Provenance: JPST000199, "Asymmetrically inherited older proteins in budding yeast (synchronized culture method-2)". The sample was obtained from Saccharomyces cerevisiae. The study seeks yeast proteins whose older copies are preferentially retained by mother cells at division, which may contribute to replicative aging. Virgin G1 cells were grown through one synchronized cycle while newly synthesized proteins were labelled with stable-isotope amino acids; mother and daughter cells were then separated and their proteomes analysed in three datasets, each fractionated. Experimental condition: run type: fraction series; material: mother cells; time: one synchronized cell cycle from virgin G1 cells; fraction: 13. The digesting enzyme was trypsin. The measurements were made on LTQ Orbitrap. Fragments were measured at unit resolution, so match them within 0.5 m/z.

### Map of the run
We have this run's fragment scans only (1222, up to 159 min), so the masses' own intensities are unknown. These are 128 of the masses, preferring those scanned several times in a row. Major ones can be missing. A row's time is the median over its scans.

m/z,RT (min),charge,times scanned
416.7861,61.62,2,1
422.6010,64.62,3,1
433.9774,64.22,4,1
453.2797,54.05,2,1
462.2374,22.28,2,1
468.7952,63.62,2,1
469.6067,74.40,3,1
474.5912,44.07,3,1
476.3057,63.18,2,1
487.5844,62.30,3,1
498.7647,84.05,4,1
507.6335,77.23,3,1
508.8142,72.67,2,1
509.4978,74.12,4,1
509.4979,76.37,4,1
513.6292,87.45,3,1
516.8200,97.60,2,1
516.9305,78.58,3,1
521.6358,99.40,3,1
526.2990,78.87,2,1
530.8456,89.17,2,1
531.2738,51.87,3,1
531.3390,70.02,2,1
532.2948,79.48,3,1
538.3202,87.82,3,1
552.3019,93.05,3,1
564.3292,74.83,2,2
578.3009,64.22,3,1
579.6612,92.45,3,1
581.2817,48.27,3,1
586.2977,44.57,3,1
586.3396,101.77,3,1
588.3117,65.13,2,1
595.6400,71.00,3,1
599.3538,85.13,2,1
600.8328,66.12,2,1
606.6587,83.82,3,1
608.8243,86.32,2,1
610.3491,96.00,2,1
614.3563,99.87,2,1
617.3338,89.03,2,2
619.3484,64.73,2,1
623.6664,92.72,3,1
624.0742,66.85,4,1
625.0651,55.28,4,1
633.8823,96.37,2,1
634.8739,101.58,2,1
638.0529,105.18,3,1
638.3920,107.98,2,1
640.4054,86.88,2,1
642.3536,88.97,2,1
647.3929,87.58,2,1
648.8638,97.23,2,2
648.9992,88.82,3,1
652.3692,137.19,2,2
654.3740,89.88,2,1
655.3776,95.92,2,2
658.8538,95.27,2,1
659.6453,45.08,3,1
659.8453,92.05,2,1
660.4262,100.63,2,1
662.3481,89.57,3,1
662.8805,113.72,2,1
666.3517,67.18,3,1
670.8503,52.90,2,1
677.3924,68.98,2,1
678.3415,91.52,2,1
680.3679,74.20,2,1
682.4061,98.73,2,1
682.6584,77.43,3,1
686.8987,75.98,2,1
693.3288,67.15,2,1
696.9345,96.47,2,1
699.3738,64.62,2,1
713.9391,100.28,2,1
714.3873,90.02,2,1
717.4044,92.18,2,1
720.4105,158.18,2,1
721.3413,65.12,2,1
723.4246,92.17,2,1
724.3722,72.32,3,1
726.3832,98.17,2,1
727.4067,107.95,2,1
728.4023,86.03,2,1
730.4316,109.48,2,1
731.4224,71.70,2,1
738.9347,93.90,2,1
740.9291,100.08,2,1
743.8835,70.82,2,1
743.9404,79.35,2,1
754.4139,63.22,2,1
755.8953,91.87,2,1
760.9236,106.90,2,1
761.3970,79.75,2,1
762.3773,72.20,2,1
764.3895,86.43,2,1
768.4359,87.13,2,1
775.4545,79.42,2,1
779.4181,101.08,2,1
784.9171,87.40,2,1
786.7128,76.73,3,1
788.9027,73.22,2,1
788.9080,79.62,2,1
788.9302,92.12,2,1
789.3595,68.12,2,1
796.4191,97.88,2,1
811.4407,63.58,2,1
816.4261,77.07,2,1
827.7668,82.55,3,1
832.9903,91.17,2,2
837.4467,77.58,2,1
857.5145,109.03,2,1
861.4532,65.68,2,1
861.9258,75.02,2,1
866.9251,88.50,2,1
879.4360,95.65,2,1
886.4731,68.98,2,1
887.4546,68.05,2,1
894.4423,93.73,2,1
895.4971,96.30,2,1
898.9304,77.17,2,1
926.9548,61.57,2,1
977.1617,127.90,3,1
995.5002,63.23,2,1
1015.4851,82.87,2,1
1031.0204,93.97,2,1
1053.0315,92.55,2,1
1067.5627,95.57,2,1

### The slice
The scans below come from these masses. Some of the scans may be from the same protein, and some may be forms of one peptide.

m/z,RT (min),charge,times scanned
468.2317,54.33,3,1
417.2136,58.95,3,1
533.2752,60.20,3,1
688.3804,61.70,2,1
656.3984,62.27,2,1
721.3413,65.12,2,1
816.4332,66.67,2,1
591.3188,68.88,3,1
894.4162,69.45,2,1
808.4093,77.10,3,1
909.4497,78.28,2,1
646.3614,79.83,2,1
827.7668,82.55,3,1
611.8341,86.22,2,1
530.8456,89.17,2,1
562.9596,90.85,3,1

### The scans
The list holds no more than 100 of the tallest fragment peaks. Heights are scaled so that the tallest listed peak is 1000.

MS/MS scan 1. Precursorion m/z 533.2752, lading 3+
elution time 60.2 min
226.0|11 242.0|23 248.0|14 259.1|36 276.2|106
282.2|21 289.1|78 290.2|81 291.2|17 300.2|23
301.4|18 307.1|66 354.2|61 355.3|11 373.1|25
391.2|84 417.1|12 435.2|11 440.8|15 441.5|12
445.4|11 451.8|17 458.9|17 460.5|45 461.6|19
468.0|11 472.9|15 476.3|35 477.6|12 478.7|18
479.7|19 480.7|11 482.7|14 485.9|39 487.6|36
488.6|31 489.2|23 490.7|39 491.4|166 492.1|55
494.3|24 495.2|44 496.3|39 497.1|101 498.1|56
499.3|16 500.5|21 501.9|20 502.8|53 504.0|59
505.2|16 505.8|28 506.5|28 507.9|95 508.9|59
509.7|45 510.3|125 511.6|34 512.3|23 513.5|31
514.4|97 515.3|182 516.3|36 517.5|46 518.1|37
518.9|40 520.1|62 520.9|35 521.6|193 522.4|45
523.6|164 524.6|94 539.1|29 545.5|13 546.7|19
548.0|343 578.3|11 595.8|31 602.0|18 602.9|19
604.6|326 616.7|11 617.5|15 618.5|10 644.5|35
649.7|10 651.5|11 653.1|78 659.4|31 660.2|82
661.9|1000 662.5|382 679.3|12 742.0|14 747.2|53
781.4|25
Leading candidate: DC(+57.02)DIITVHSLHGPK(+6.02)
Assignment confidence: near certain, 99%
Competing matches: nothing close
Fragment annotation: 644.5 is y6+, 781.4 is y7+, 491.4 is y9++, 548.0 is y10++, 604.6 is y11++, 661.9 is y12++, 276.2 is b2+, 521.6 is b9++, 290.2 is y3-NH3+, 391.2 is y7++ or b3+

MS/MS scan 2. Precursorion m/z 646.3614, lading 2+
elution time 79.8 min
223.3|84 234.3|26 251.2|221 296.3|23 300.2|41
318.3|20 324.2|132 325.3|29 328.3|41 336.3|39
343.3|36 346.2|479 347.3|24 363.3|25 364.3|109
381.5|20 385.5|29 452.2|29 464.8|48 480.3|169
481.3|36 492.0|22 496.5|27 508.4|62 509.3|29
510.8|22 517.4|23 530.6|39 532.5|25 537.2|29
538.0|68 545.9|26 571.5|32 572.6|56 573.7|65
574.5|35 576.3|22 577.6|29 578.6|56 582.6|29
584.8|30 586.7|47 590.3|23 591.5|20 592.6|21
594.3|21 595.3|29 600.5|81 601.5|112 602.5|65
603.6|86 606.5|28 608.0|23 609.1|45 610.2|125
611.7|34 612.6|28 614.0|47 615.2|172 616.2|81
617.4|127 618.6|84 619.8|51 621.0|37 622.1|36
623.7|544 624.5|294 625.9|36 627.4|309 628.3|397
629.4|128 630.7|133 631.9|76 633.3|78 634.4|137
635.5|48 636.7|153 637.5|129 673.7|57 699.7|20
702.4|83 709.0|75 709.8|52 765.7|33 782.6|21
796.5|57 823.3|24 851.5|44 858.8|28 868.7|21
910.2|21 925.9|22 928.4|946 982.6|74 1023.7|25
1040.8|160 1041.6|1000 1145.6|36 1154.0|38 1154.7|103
Leading candidate: HIIPESLWYK(+6.02)
Assignment confidence: very likely, 95%
Competing matches: nothing close
Fragment annotation: 702.4 is y5+, 928.4 is y7+, 1041.6 is y8+, 1154.7 is y9+, 251.2 is b2+, 364.3 is b3+, 590.3 is b5+, 1023.7 is y8-H2O+, 346.2 is b3-H2O+, 223.3 is a2+, 336.3 is a3+

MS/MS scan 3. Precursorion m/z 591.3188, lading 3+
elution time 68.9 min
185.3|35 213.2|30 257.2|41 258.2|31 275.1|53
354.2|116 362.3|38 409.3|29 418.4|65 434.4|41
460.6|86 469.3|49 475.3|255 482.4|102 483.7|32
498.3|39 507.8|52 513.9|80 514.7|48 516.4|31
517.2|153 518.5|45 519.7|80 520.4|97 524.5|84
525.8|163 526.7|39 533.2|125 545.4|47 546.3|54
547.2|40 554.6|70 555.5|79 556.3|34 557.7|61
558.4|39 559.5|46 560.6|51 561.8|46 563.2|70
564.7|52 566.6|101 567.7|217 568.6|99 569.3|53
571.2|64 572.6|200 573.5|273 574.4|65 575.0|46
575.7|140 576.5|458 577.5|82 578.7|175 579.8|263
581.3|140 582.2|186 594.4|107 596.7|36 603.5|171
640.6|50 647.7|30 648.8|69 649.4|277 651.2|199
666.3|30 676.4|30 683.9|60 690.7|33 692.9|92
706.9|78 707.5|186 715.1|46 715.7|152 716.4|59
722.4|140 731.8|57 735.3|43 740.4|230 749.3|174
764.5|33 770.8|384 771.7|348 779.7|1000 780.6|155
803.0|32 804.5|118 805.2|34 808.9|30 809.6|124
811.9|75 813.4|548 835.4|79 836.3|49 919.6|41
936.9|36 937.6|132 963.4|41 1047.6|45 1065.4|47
Leading candidate: HDVNQIQQSLQSIQK(+6.02)
Assignment confidence: long shot, 35%
Competing matches: other - likely, 65%
Fragment annotation: 722.4 is y6+, 937.6 is y8+, 469.3 is y8++, 533.2 is y9++, 594.4 is b5+, 707.5 is b6+, 354.2 is b6++, 835.4 is b7+, 963.4 is b8+, 482.4 is b8++, 525.8 is b9++, 582.2 is b10++, 524.5 is y9-H2O++, 573.5 is b10-H2O++, 836.3 is b7+ iso1

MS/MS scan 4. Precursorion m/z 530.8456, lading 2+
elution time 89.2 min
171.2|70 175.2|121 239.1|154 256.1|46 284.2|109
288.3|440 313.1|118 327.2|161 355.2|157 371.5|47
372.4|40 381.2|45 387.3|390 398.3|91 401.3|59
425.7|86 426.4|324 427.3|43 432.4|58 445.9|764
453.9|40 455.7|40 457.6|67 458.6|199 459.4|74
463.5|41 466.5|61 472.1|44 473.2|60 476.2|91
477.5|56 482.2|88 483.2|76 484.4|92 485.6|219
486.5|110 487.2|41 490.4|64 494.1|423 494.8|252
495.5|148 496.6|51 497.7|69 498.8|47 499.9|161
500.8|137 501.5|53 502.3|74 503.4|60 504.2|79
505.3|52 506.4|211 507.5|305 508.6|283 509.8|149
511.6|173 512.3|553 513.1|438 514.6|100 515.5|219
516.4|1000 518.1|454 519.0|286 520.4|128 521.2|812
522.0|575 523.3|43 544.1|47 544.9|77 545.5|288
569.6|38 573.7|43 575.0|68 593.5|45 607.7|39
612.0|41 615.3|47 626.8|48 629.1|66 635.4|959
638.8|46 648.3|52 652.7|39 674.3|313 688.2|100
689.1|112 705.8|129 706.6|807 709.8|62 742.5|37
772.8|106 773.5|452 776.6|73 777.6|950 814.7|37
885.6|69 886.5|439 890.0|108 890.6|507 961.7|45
Leading candidate: VAIAALEVIR(+6.02)
Assignment confidence: near certain, 99%
Competing matches: nothing close
Fragment annotation: 635.4 is y5+, 706.6 is y6+, 777.6 is y7+, 890.6 is y8+, 445.9 is y8++, 961.7 is y9+, 171.2 is b2+, 284.2 is b3+, 355.2 is b4+, 426.4 is b5+, 327.2 is a4+, 398.3 is a5+, 427.3 is b5+ iso1

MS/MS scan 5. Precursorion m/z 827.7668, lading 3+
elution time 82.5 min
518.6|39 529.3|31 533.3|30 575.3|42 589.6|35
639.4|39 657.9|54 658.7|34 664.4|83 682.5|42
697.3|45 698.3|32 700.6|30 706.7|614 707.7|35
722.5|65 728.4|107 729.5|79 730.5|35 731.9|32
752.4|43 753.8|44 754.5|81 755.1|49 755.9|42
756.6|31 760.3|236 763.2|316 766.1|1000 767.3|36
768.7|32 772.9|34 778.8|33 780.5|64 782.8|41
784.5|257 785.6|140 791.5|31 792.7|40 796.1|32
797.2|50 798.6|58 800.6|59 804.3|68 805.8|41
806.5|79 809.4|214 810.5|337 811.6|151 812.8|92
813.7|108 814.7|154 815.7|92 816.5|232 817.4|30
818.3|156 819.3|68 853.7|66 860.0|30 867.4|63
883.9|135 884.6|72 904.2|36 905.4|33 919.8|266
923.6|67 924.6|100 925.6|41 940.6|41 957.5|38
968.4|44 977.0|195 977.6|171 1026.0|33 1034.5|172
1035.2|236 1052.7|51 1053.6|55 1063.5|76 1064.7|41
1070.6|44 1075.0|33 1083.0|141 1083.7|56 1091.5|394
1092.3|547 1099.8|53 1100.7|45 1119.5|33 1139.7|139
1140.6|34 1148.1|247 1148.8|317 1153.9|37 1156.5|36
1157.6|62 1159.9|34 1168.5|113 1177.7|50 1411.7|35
Leading candidate: SVINDDANQLPHNPLTLQNLHK
Assignment confidence: near certain, 99%
Competing matches: nothing close
Fragment annotation: 639.4 is y5+, 752.4 is y6+, 1177.7 is y10+, 1411.7 is y12+, 706.7 is y12++, 763.2 is y13++, 883.9 is y15++, 919.8 is y16++, 1091.5 is y19++, 728.4 is y19+++, 1148.1 is y20++, 766.1 is y20+++, 529.3 is b5+, 957.5 is b9+, 1070.6 is b10+, 814.7 is b15++, 1168.5 is b21++, 977.0 is y17++ or b18-H2O++

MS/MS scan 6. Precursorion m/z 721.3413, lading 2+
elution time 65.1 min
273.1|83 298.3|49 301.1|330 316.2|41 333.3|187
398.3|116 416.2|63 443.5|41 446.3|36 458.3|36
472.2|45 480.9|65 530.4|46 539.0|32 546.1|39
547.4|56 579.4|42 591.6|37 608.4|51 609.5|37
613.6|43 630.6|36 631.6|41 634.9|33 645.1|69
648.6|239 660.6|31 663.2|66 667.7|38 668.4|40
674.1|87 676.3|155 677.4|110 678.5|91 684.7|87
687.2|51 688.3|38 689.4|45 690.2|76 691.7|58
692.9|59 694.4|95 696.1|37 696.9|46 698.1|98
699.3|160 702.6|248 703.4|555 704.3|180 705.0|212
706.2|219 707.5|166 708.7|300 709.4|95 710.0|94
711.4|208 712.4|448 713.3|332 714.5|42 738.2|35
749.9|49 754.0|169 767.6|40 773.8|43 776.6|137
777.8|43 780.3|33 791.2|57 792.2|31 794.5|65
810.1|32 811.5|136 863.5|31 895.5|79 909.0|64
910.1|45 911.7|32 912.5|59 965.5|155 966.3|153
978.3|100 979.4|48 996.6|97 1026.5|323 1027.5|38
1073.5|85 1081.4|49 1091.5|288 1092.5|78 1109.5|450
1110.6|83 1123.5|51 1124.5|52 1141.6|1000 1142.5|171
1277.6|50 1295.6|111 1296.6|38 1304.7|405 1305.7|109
Leading candidate: HYDNTYTTIWK
Assignment confidence: near certain, 99%
Competing matches: nothing close
Fragment annotation: 333.3 is y2+, 446.3 is y3+, 547.4 is y4+, 811.5 is y6+, 912.5 is y7+, 1026.5 is y8+, 1141.6 is y9+, 1304.7 is y10+, 301.1 is b2+, 416.2 is b3+, 1109.5 is b9+, 1295.6 is b10+, 1123.5 is y9-H2O+, 978.3 is b8-H2O+, 1091.5 is b9-H2O+, 1277.6 is b10-H2O+, 273.1 is a2+, 648.6 is y5+ or b10++, 712.4 is precursor-H2O++, 1027.5 is y8+ iso1, 1110.6 is b9+ iso1, 1142.5 is y9+ iso1, 1296.6 is b10+ iso1, 1305.7 is y10+ iso1

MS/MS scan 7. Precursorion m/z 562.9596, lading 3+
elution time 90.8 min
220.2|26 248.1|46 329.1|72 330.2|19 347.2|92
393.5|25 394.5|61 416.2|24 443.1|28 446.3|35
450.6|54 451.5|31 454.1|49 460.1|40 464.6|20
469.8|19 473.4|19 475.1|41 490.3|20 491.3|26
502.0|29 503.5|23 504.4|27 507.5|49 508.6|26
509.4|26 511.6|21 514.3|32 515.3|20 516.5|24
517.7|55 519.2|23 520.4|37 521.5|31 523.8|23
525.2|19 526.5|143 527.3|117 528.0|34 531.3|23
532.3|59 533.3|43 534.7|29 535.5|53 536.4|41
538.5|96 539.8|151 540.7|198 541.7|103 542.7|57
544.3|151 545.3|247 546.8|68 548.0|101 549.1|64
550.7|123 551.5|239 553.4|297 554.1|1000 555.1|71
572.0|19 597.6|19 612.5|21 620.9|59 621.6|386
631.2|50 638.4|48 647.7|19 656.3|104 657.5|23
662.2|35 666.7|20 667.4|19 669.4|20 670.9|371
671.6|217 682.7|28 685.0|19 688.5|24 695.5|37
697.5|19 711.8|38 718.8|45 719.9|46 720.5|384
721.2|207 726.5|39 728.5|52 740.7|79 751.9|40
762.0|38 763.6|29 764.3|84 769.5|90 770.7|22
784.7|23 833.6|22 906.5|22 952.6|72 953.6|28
Leading candidate: C(+57.02)SVVYATHIFDGLAK(+6.02)
Assignment confidence: near certain, 99%
Competing matches: nothing close
Fragment annotation: 509.4 is y5+, 656.3 is y6+, 769.5 is y7+, 906.5 is y8+, 539.8 is y10++, 621.6 is y11++, 670.9 is y12++, 720.5 is y13++, 764.3 is y14++, 248.1 is b2+, 347.2 is b3+, 446.3 is b4+

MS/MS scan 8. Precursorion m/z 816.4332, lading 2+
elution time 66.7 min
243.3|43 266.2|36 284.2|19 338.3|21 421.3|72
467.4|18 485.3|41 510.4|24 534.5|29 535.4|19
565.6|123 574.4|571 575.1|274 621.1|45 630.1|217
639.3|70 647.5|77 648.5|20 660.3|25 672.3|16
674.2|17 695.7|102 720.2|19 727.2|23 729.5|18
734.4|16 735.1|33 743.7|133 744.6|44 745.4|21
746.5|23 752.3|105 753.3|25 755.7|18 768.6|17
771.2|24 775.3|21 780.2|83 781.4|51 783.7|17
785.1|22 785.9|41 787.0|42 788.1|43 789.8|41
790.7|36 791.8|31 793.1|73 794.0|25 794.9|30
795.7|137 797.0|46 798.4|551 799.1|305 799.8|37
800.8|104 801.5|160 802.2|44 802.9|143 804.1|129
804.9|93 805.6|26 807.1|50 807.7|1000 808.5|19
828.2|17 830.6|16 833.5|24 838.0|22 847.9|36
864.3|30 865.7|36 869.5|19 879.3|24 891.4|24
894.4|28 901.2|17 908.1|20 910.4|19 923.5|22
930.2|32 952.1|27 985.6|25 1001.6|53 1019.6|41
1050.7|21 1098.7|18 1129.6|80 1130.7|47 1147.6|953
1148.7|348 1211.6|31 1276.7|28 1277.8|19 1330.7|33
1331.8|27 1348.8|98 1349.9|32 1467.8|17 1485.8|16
Leading candidate: ELLEPGC(+57.02)SVLLHHK
Assignment confidence: near certain, 99%
Competing matches: nothing close
Fragment annotation: 421.3 is y3+, 534.5 is y4+, 647.5 is y5+, 746.5 is y6+, 833.5 is y7+, 1050.7 is y9+, 1147.6 is y10+, 574.4 is y10++, 1276.7 is y11+, 695.7 is y12++, 752.3 is y13++, 243.3 is b2+, 485.3 is b4+, 639.3 is b6+, 985.6 is b9+, 1211.6 is b11+, 1348.8 is b12+, 266.2 is y2-H2O+, 1129.6 is y10-H2O+, 630.1 is y11-H2O++, 338.3 is b3-H2O+, 1330.7 is b12-H2O+, 807.7 is precursor-H2O++, 648.5 is y5+ iso1, 1148.7 is y10+ iso1, 1277.8 is y11+ iso1, 1331.8 is b12-H2O+ iso1, 1349.9 is b12+ iso1

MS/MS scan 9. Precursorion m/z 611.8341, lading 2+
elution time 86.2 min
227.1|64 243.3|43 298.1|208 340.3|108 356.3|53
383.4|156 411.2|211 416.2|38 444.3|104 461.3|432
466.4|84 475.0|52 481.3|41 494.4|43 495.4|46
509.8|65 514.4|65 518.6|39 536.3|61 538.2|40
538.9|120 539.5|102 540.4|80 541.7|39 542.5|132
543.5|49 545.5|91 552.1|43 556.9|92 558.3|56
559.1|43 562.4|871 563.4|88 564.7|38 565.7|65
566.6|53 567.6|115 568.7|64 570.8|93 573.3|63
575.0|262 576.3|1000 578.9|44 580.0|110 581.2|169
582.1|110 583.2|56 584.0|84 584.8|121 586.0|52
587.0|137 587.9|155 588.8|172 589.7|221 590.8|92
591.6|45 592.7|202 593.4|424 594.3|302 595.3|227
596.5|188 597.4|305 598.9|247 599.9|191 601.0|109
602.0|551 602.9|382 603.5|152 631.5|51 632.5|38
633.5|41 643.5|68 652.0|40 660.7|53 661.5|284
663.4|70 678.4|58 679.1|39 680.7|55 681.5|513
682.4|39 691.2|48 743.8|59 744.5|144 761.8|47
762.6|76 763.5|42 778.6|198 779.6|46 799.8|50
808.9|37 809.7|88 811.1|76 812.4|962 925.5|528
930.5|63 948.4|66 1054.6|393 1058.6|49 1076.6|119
Leading candidate: APEIMLTWQK(+6.02)
Assignment confidence: very likely, 95%
Competing matches: nothing close
Fragment annotation: 681.5 is y5+, 812.4 is y6+, 925.5 is y7+, 1054.6 is y8+, 576.3 is y9++, 298.1 is b3+, 411.2 is b4+, 663.4 is y5-H2O+, 682.4 is y5+ iso1

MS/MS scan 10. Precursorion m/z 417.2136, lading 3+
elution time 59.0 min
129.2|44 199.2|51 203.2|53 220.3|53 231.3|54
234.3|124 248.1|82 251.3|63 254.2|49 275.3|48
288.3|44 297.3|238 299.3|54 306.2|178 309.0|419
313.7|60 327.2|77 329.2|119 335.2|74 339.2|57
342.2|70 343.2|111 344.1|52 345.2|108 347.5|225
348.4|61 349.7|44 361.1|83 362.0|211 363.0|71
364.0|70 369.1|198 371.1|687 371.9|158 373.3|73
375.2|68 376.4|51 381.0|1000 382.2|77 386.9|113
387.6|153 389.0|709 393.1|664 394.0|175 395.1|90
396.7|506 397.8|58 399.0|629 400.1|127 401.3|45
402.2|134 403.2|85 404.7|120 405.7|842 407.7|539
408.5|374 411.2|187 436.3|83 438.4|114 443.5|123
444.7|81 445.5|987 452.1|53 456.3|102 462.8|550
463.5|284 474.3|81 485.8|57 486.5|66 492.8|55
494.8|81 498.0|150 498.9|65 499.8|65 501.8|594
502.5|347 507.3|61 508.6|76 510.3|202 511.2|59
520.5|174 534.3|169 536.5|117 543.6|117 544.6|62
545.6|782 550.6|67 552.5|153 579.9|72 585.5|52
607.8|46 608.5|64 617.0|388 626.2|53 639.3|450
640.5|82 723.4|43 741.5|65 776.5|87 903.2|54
Leading candidate: C(+57.02)SIIHEYISK
Assignment confidence: near certain, 99%
Competing matches: nothing close
Fragment annotation: 234.3 is y2+, 510.3 is y4+, 639.3 is y5+, 776.5 is y6+, 389.0 is y6++, 445.5 is y7++, 501.8 is y8++, 545.6 is y9++, 248.1 is b2+, 361.1 is b3+, 474.3 is b4+, 306.2 is b5++, 371.1 is b6++, 552.5 is b9++, 343.2 is b3-H2O+, 456.3 is b4-H2O+, 297.3 is b5-H2O++ or y7+++, 411.2 is precursor-H2O+++, 511.2 is y4+ iso1, 640.5 is y5+ iso1

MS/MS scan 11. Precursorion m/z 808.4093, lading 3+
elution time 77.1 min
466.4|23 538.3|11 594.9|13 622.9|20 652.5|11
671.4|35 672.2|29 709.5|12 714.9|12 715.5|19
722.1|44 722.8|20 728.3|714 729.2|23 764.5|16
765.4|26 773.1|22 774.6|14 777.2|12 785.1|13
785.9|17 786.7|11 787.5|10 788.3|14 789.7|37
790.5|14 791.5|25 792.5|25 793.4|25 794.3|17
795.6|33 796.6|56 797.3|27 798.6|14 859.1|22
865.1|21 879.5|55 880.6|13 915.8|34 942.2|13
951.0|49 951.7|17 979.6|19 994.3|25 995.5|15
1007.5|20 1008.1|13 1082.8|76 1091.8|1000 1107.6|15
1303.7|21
Leading candidate: LQPAIATHYSPHLDGLQDYQR
Assignment confidence: near certain, 99%
Competing matches: nothing close
Fragment annotation: 466.4 is y3+, 879.5 is y7+, 671.4 is y11++, 796.6 is y13++, 865.1 is y14++, 915.8 is y15++, 951.0 is y16++, 1007.5 is y17++, 1091.8 is y19++, 728.3 is y19+++, 773.1 is b14++, 880.6 is y7+ iso1

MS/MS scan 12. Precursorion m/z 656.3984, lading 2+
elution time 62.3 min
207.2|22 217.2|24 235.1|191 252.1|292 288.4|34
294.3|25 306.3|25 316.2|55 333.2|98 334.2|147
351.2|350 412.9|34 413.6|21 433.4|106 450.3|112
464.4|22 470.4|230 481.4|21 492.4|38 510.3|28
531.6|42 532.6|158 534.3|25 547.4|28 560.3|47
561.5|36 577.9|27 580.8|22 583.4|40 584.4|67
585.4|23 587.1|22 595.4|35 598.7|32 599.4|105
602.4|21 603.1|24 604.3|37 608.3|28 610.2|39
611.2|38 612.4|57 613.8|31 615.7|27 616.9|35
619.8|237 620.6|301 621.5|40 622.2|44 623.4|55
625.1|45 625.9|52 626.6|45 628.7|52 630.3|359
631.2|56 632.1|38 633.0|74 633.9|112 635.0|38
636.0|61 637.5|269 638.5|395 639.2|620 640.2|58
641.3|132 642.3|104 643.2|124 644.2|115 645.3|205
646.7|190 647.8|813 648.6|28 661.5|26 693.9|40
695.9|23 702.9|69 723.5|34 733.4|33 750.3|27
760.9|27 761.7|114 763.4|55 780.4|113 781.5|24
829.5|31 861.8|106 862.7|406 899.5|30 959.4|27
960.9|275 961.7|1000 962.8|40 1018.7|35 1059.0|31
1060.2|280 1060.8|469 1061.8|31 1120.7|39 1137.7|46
Leading candidate: SK(+6.02)EVEK(+6.02)AHPIR(+6.02)
Assignment confidence: very likely, 90%
Competing matches: nothing close
Fragment annotation: 294.3 is y2+, 599.4 is y5+, 862.7 is y7+, 961.7 is y8+, 351.2 is b3+, 450.3 is b4+, 1018.7 is b9+, 333.2 is b3-H2O+, 334.2 is b3-NH3+, 433.4 is b4-NH3+, 647.8 is precursor-H2O++, 962.8 is y8+ iso1

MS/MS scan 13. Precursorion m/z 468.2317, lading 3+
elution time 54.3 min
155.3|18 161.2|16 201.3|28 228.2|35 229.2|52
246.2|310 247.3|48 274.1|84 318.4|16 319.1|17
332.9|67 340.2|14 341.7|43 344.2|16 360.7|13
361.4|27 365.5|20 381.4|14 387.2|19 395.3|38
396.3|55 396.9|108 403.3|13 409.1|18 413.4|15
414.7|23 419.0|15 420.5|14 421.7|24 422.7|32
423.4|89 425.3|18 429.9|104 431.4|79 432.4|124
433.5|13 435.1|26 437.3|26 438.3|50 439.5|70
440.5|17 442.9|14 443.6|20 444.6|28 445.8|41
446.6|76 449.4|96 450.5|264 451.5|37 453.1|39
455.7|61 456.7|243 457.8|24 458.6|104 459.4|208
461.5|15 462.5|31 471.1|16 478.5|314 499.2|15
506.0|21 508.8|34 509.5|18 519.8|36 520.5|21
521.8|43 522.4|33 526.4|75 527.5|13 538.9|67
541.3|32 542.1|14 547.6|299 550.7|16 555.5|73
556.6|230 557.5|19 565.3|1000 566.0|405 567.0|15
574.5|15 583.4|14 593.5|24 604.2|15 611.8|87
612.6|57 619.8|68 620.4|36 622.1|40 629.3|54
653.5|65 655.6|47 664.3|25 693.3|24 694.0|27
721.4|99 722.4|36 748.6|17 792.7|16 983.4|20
Leading candidate: C(+57.02)ISSPHFQVAEK
Assignment confidence: near certain, 99%
Competing matches: nothing close
Fragment annotation: 721.4 is y6+, 429.9 is y7++, 478.5 is y8++, 521.8 is y9++, 565.3 is y10++, 274.1 is b2+, 341.7 is b6++, 246.2 is a2+, 722.4 is y6+ iso1

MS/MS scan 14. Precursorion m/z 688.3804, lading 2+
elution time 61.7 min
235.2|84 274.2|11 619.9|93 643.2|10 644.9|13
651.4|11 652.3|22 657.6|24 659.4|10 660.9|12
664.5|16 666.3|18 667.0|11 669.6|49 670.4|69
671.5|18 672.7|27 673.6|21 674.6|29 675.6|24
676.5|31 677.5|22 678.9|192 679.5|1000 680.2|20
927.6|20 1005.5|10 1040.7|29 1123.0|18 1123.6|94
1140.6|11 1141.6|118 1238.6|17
Leading candidate: HPTISSASIESLK(+6.02)
Assignment confidence: likely, 80%
Competing matches: other - long shot, 20%
Fragment annotation: 927.6 is y9+, 1040.7 is y10+, 1141.6 is y11+, 619.9 is y12++, 235.2 is b2+, 1123.6 is y11-H2O+, 676.5 is b7-H2O+, 1005.5 is b10-H2O+, 679.5 is precursor-H2O++

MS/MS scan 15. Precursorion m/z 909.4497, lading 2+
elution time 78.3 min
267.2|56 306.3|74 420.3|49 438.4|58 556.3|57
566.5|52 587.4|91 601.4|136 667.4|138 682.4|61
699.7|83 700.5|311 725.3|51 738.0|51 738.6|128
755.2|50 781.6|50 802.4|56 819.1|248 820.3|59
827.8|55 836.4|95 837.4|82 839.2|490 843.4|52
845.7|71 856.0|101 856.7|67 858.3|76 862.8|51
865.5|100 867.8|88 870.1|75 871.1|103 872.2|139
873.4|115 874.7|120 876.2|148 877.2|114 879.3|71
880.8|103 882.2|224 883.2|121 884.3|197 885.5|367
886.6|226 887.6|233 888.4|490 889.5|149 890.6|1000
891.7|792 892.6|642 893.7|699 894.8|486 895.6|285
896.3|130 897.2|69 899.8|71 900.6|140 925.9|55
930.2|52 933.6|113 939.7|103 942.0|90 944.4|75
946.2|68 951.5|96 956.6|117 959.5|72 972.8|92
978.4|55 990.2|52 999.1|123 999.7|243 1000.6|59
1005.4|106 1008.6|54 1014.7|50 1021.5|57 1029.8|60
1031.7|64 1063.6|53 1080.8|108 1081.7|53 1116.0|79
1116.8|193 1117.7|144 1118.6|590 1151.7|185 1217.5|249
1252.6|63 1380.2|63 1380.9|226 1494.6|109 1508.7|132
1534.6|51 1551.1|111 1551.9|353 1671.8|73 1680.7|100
Leading candidate: HEGNYVLNFATQQYK(+6.02)
Assignment confidence: near certain, 99%
Competing matches: nothing close
Fragment annotation: 1005.4 is y8+, 1118.6 is y9+, 1380.9 is y11+, 1494.6 is y12+, 1551.9 is y13+, 1680.7 is y14+, 267.2 is b2+, 438.4 is b4+, 601.4 is b5+, 700.5 is b6+, 306.3 is b3-H2O+, 420.3 is b4-H2O+, 682.4 is b6-H2O+, 900.6 is precursor-H2O++

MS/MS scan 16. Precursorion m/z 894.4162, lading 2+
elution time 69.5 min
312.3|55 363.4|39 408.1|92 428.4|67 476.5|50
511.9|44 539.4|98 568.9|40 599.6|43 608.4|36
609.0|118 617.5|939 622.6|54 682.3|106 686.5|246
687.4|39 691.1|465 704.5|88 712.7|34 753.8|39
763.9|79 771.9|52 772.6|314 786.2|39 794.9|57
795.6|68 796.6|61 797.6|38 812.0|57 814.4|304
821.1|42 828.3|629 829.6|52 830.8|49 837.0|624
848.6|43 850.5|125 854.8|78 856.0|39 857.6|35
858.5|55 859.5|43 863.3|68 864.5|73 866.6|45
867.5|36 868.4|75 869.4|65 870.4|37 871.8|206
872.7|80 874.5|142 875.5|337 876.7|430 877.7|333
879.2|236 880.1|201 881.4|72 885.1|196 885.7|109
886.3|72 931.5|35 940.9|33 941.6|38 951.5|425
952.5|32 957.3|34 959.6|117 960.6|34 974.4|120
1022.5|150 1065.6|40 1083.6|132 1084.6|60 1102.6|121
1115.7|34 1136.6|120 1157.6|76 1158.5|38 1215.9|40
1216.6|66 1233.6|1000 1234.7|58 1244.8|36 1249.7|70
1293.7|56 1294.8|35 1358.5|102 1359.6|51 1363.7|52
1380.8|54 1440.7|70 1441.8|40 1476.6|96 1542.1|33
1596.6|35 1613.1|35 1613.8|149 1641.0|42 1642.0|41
Leading candidate: DEYFPNAHQFNIHR
Assignment confidence: near certain, 99%
Competing matches: nothing close
Fragment annotation: 312.3 is y2+, 539.4 is y4+, 686.5 is y5+, 814.4 is y6+, 951.5 is y7+, 1022.5 is y8+, 511.9 is y8++, 1136.6 is y9+, 568.9 is y9++, 1233.6 is y10+, 617.5 is y10++, 1380.8 is y11+, 691.1 is y11++, 772.6 is y12++, 837.0 is y13++, 408.1 is b3+, 974.4 is b8+, 1102.6 is b9+, 1249.7 is b10+, 682.3 is b11++, 1476.6 is b12+, 1613.8 is b13+, 1216.6 is y10-NH3+, 885.7 is precursor-H2O++, 687.4 is y5+ iso1, 952.5 is y7+ iso1, 1234.7 is y10+ iso1

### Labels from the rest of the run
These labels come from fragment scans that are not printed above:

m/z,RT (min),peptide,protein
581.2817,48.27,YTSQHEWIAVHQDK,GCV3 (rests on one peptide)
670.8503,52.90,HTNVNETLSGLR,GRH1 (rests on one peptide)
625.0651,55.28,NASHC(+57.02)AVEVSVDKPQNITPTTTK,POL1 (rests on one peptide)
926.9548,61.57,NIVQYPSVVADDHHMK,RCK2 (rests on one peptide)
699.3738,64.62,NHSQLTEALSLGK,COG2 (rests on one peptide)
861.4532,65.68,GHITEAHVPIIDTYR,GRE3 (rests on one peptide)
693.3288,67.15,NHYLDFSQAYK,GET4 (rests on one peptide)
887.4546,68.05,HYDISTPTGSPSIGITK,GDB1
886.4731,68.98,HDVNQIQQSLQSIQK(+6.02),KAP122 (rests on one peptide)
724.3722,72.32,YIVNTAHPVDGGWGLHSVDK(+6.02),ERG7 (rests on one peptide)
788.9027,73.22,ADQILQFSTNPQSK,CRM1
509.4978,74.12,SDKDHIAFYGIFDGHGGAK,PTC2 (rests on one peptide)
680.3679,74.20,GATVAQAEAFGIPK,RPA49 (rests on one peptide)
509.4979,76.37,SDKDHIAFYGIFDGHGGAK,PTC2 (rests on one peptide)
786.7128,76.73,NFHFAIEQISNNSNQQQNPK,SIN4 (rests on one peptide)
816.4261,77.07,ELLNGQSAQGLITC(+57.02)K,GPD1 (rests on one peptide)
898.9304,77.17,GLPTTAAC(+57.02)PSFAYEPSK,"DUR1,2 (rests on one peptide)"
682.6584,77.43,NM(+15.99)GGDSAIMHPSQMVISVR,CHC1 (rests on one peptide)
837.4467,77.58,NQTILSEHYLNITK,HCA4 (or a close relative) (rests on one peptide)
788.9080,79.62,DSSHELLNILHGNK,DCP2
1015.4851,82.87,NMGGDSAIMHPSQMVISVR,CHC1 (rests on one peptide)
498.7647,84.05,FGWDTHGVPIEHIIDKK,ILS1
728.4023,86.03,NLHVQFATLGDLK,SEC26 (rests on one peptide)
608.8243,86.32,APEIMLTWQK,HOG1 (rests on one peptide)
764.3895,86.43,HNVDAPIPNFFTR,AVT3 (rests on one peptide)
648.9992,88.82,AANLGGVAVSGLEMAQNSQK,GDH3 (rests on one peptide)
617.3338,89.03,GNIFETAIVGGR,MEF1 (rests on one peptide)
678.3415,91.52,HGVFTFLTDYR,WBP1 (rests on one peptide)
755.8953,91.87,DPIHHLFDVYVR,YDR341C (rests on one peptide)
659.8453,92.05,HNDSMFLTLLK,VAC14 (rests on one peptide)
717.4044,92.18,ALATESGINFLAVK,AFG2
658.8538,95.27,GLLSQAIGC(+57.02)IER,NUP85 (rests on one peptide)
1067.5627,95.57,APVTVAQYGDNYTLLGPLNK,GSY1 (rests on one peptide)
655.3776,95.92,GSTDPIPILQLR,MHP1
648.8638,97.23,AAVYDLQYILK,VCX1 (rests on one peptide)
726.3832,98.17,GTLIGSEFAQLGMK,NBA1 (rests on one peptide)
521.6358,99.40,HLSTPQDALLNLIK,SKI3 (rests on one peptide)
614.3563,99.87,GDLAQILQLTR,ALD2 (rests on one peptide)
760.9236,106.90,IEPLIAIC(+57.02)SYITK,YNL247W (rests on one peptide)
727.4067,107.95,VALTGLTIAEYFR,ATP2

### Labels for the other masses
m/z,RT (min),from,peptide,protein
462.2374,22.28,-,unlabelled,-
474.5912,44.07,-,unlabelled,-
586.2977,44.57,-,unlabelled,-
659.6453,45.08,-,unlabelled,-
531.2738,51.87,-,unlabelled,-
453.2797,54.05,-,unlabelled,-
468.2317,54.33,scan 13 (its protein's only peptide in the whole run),C(+57.02)ISSPHFQVAEK,RTS1 (rests on one peptide)
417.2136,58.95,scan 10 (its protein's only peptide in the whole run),C(+57.02)SIIHEYISK,REP1 (rests on one peptide)
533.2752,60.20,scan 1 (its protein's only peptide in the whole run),DC(+57.02)DIITVHSLHGPK(+6.02),TYR1 (rests on one peptide)
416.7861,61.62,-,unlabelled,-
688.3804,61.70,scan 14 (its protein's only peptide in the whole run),HPTISSASIESLK(+6.02) (uncertain),"UME6, if the peptide is right (rests on one peptide)"
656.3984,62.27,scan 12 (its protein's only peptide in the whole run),SK(+6.02)EVEK(+6.02)AHPIR(+6.02),PRP8 (rests on one peptide)
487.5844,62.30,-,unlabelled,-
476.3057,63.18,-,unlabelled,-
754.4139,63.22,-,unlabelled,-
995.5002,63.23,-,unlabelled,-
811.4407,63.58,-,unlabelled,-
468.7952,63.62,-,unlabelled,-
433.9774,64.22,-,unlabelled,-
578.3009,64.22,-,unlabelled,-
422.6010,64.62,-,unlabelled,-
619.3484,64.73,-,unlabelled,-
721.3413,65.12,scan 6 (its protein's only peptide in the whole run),HYDNTYTTIWK,INO80 (rests on one peptide)
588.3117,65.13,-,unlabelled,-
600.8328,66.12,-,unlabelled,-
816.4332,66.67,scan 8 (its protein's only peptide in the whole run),ELLEPGC(+57.02)SVLLHHK,RPT2 (rests on one peptide)
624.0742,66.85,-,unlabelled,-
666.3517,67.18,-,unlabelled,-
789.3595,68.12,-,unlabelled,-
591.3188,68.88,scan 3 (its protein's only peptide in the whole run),HDVNQIQQSLQSIQK(+6.02) (only a guess),"KAP122, if the peptide is right (rests on one peptide)"
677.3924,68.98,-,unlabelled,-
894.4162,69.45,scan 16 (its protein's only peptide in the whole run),DEYFPNAHQFNIHR,ERG11 (rests on one peptide)
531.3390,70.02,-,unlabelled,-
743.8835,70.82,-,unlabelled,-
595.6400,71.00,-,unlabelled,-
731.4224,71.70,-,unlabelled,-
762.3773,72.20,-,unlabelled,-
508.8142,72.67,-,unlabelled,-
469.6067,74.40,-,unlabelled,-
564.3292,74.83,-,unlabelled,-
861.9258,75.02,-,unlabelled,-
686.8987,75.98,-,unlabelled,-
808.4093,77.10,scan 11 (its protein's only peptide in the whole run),LQPAIATHYSPHLDGLQDYQR,ACS1 (rests on one peptide)
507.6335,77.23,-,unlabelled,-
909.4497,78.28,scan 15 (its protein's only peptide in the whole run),HEGNYVLNFATQQYK(+6.02),LAG1 (rests on one peptide)
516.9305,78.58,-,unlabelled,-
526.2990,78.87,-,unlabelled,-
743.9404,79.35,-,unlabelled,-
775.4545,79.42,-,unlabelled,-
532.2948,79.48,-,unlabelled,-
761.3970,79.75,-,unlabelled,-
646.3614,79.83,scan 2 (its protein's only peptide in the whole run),HIIPESLWYK(+6.02),KCS1 (rests on one peptide)
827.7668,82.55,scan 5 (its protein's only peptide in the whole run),SVINDDANQLPHNPLTLQNLHK,MRPL8 (rests on one peptide)
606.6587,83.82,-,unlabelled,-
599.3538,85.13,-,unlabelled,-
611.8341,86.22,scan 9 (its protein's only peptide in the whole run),APEIMLTWQK(+6.02),HOG1 (rests on one peptide)
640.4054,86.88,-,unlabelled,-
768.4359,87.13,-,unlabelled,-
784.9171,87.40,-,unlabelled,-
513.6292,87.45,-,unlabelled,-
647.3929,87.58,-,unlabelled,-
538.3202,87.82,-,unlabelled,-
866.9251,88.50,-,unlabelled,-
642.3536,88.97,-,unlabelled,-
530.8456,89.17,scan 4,VAIAALEVIR(+6.02),CAR2
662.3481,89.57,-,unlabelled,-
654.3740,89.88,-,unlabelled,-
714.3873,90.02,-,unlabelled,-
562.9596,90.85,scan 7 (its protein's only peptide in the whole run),C(+57.02)SVVYATHIFDGLAK(+6.02),CAF16 (rests on one peptide)
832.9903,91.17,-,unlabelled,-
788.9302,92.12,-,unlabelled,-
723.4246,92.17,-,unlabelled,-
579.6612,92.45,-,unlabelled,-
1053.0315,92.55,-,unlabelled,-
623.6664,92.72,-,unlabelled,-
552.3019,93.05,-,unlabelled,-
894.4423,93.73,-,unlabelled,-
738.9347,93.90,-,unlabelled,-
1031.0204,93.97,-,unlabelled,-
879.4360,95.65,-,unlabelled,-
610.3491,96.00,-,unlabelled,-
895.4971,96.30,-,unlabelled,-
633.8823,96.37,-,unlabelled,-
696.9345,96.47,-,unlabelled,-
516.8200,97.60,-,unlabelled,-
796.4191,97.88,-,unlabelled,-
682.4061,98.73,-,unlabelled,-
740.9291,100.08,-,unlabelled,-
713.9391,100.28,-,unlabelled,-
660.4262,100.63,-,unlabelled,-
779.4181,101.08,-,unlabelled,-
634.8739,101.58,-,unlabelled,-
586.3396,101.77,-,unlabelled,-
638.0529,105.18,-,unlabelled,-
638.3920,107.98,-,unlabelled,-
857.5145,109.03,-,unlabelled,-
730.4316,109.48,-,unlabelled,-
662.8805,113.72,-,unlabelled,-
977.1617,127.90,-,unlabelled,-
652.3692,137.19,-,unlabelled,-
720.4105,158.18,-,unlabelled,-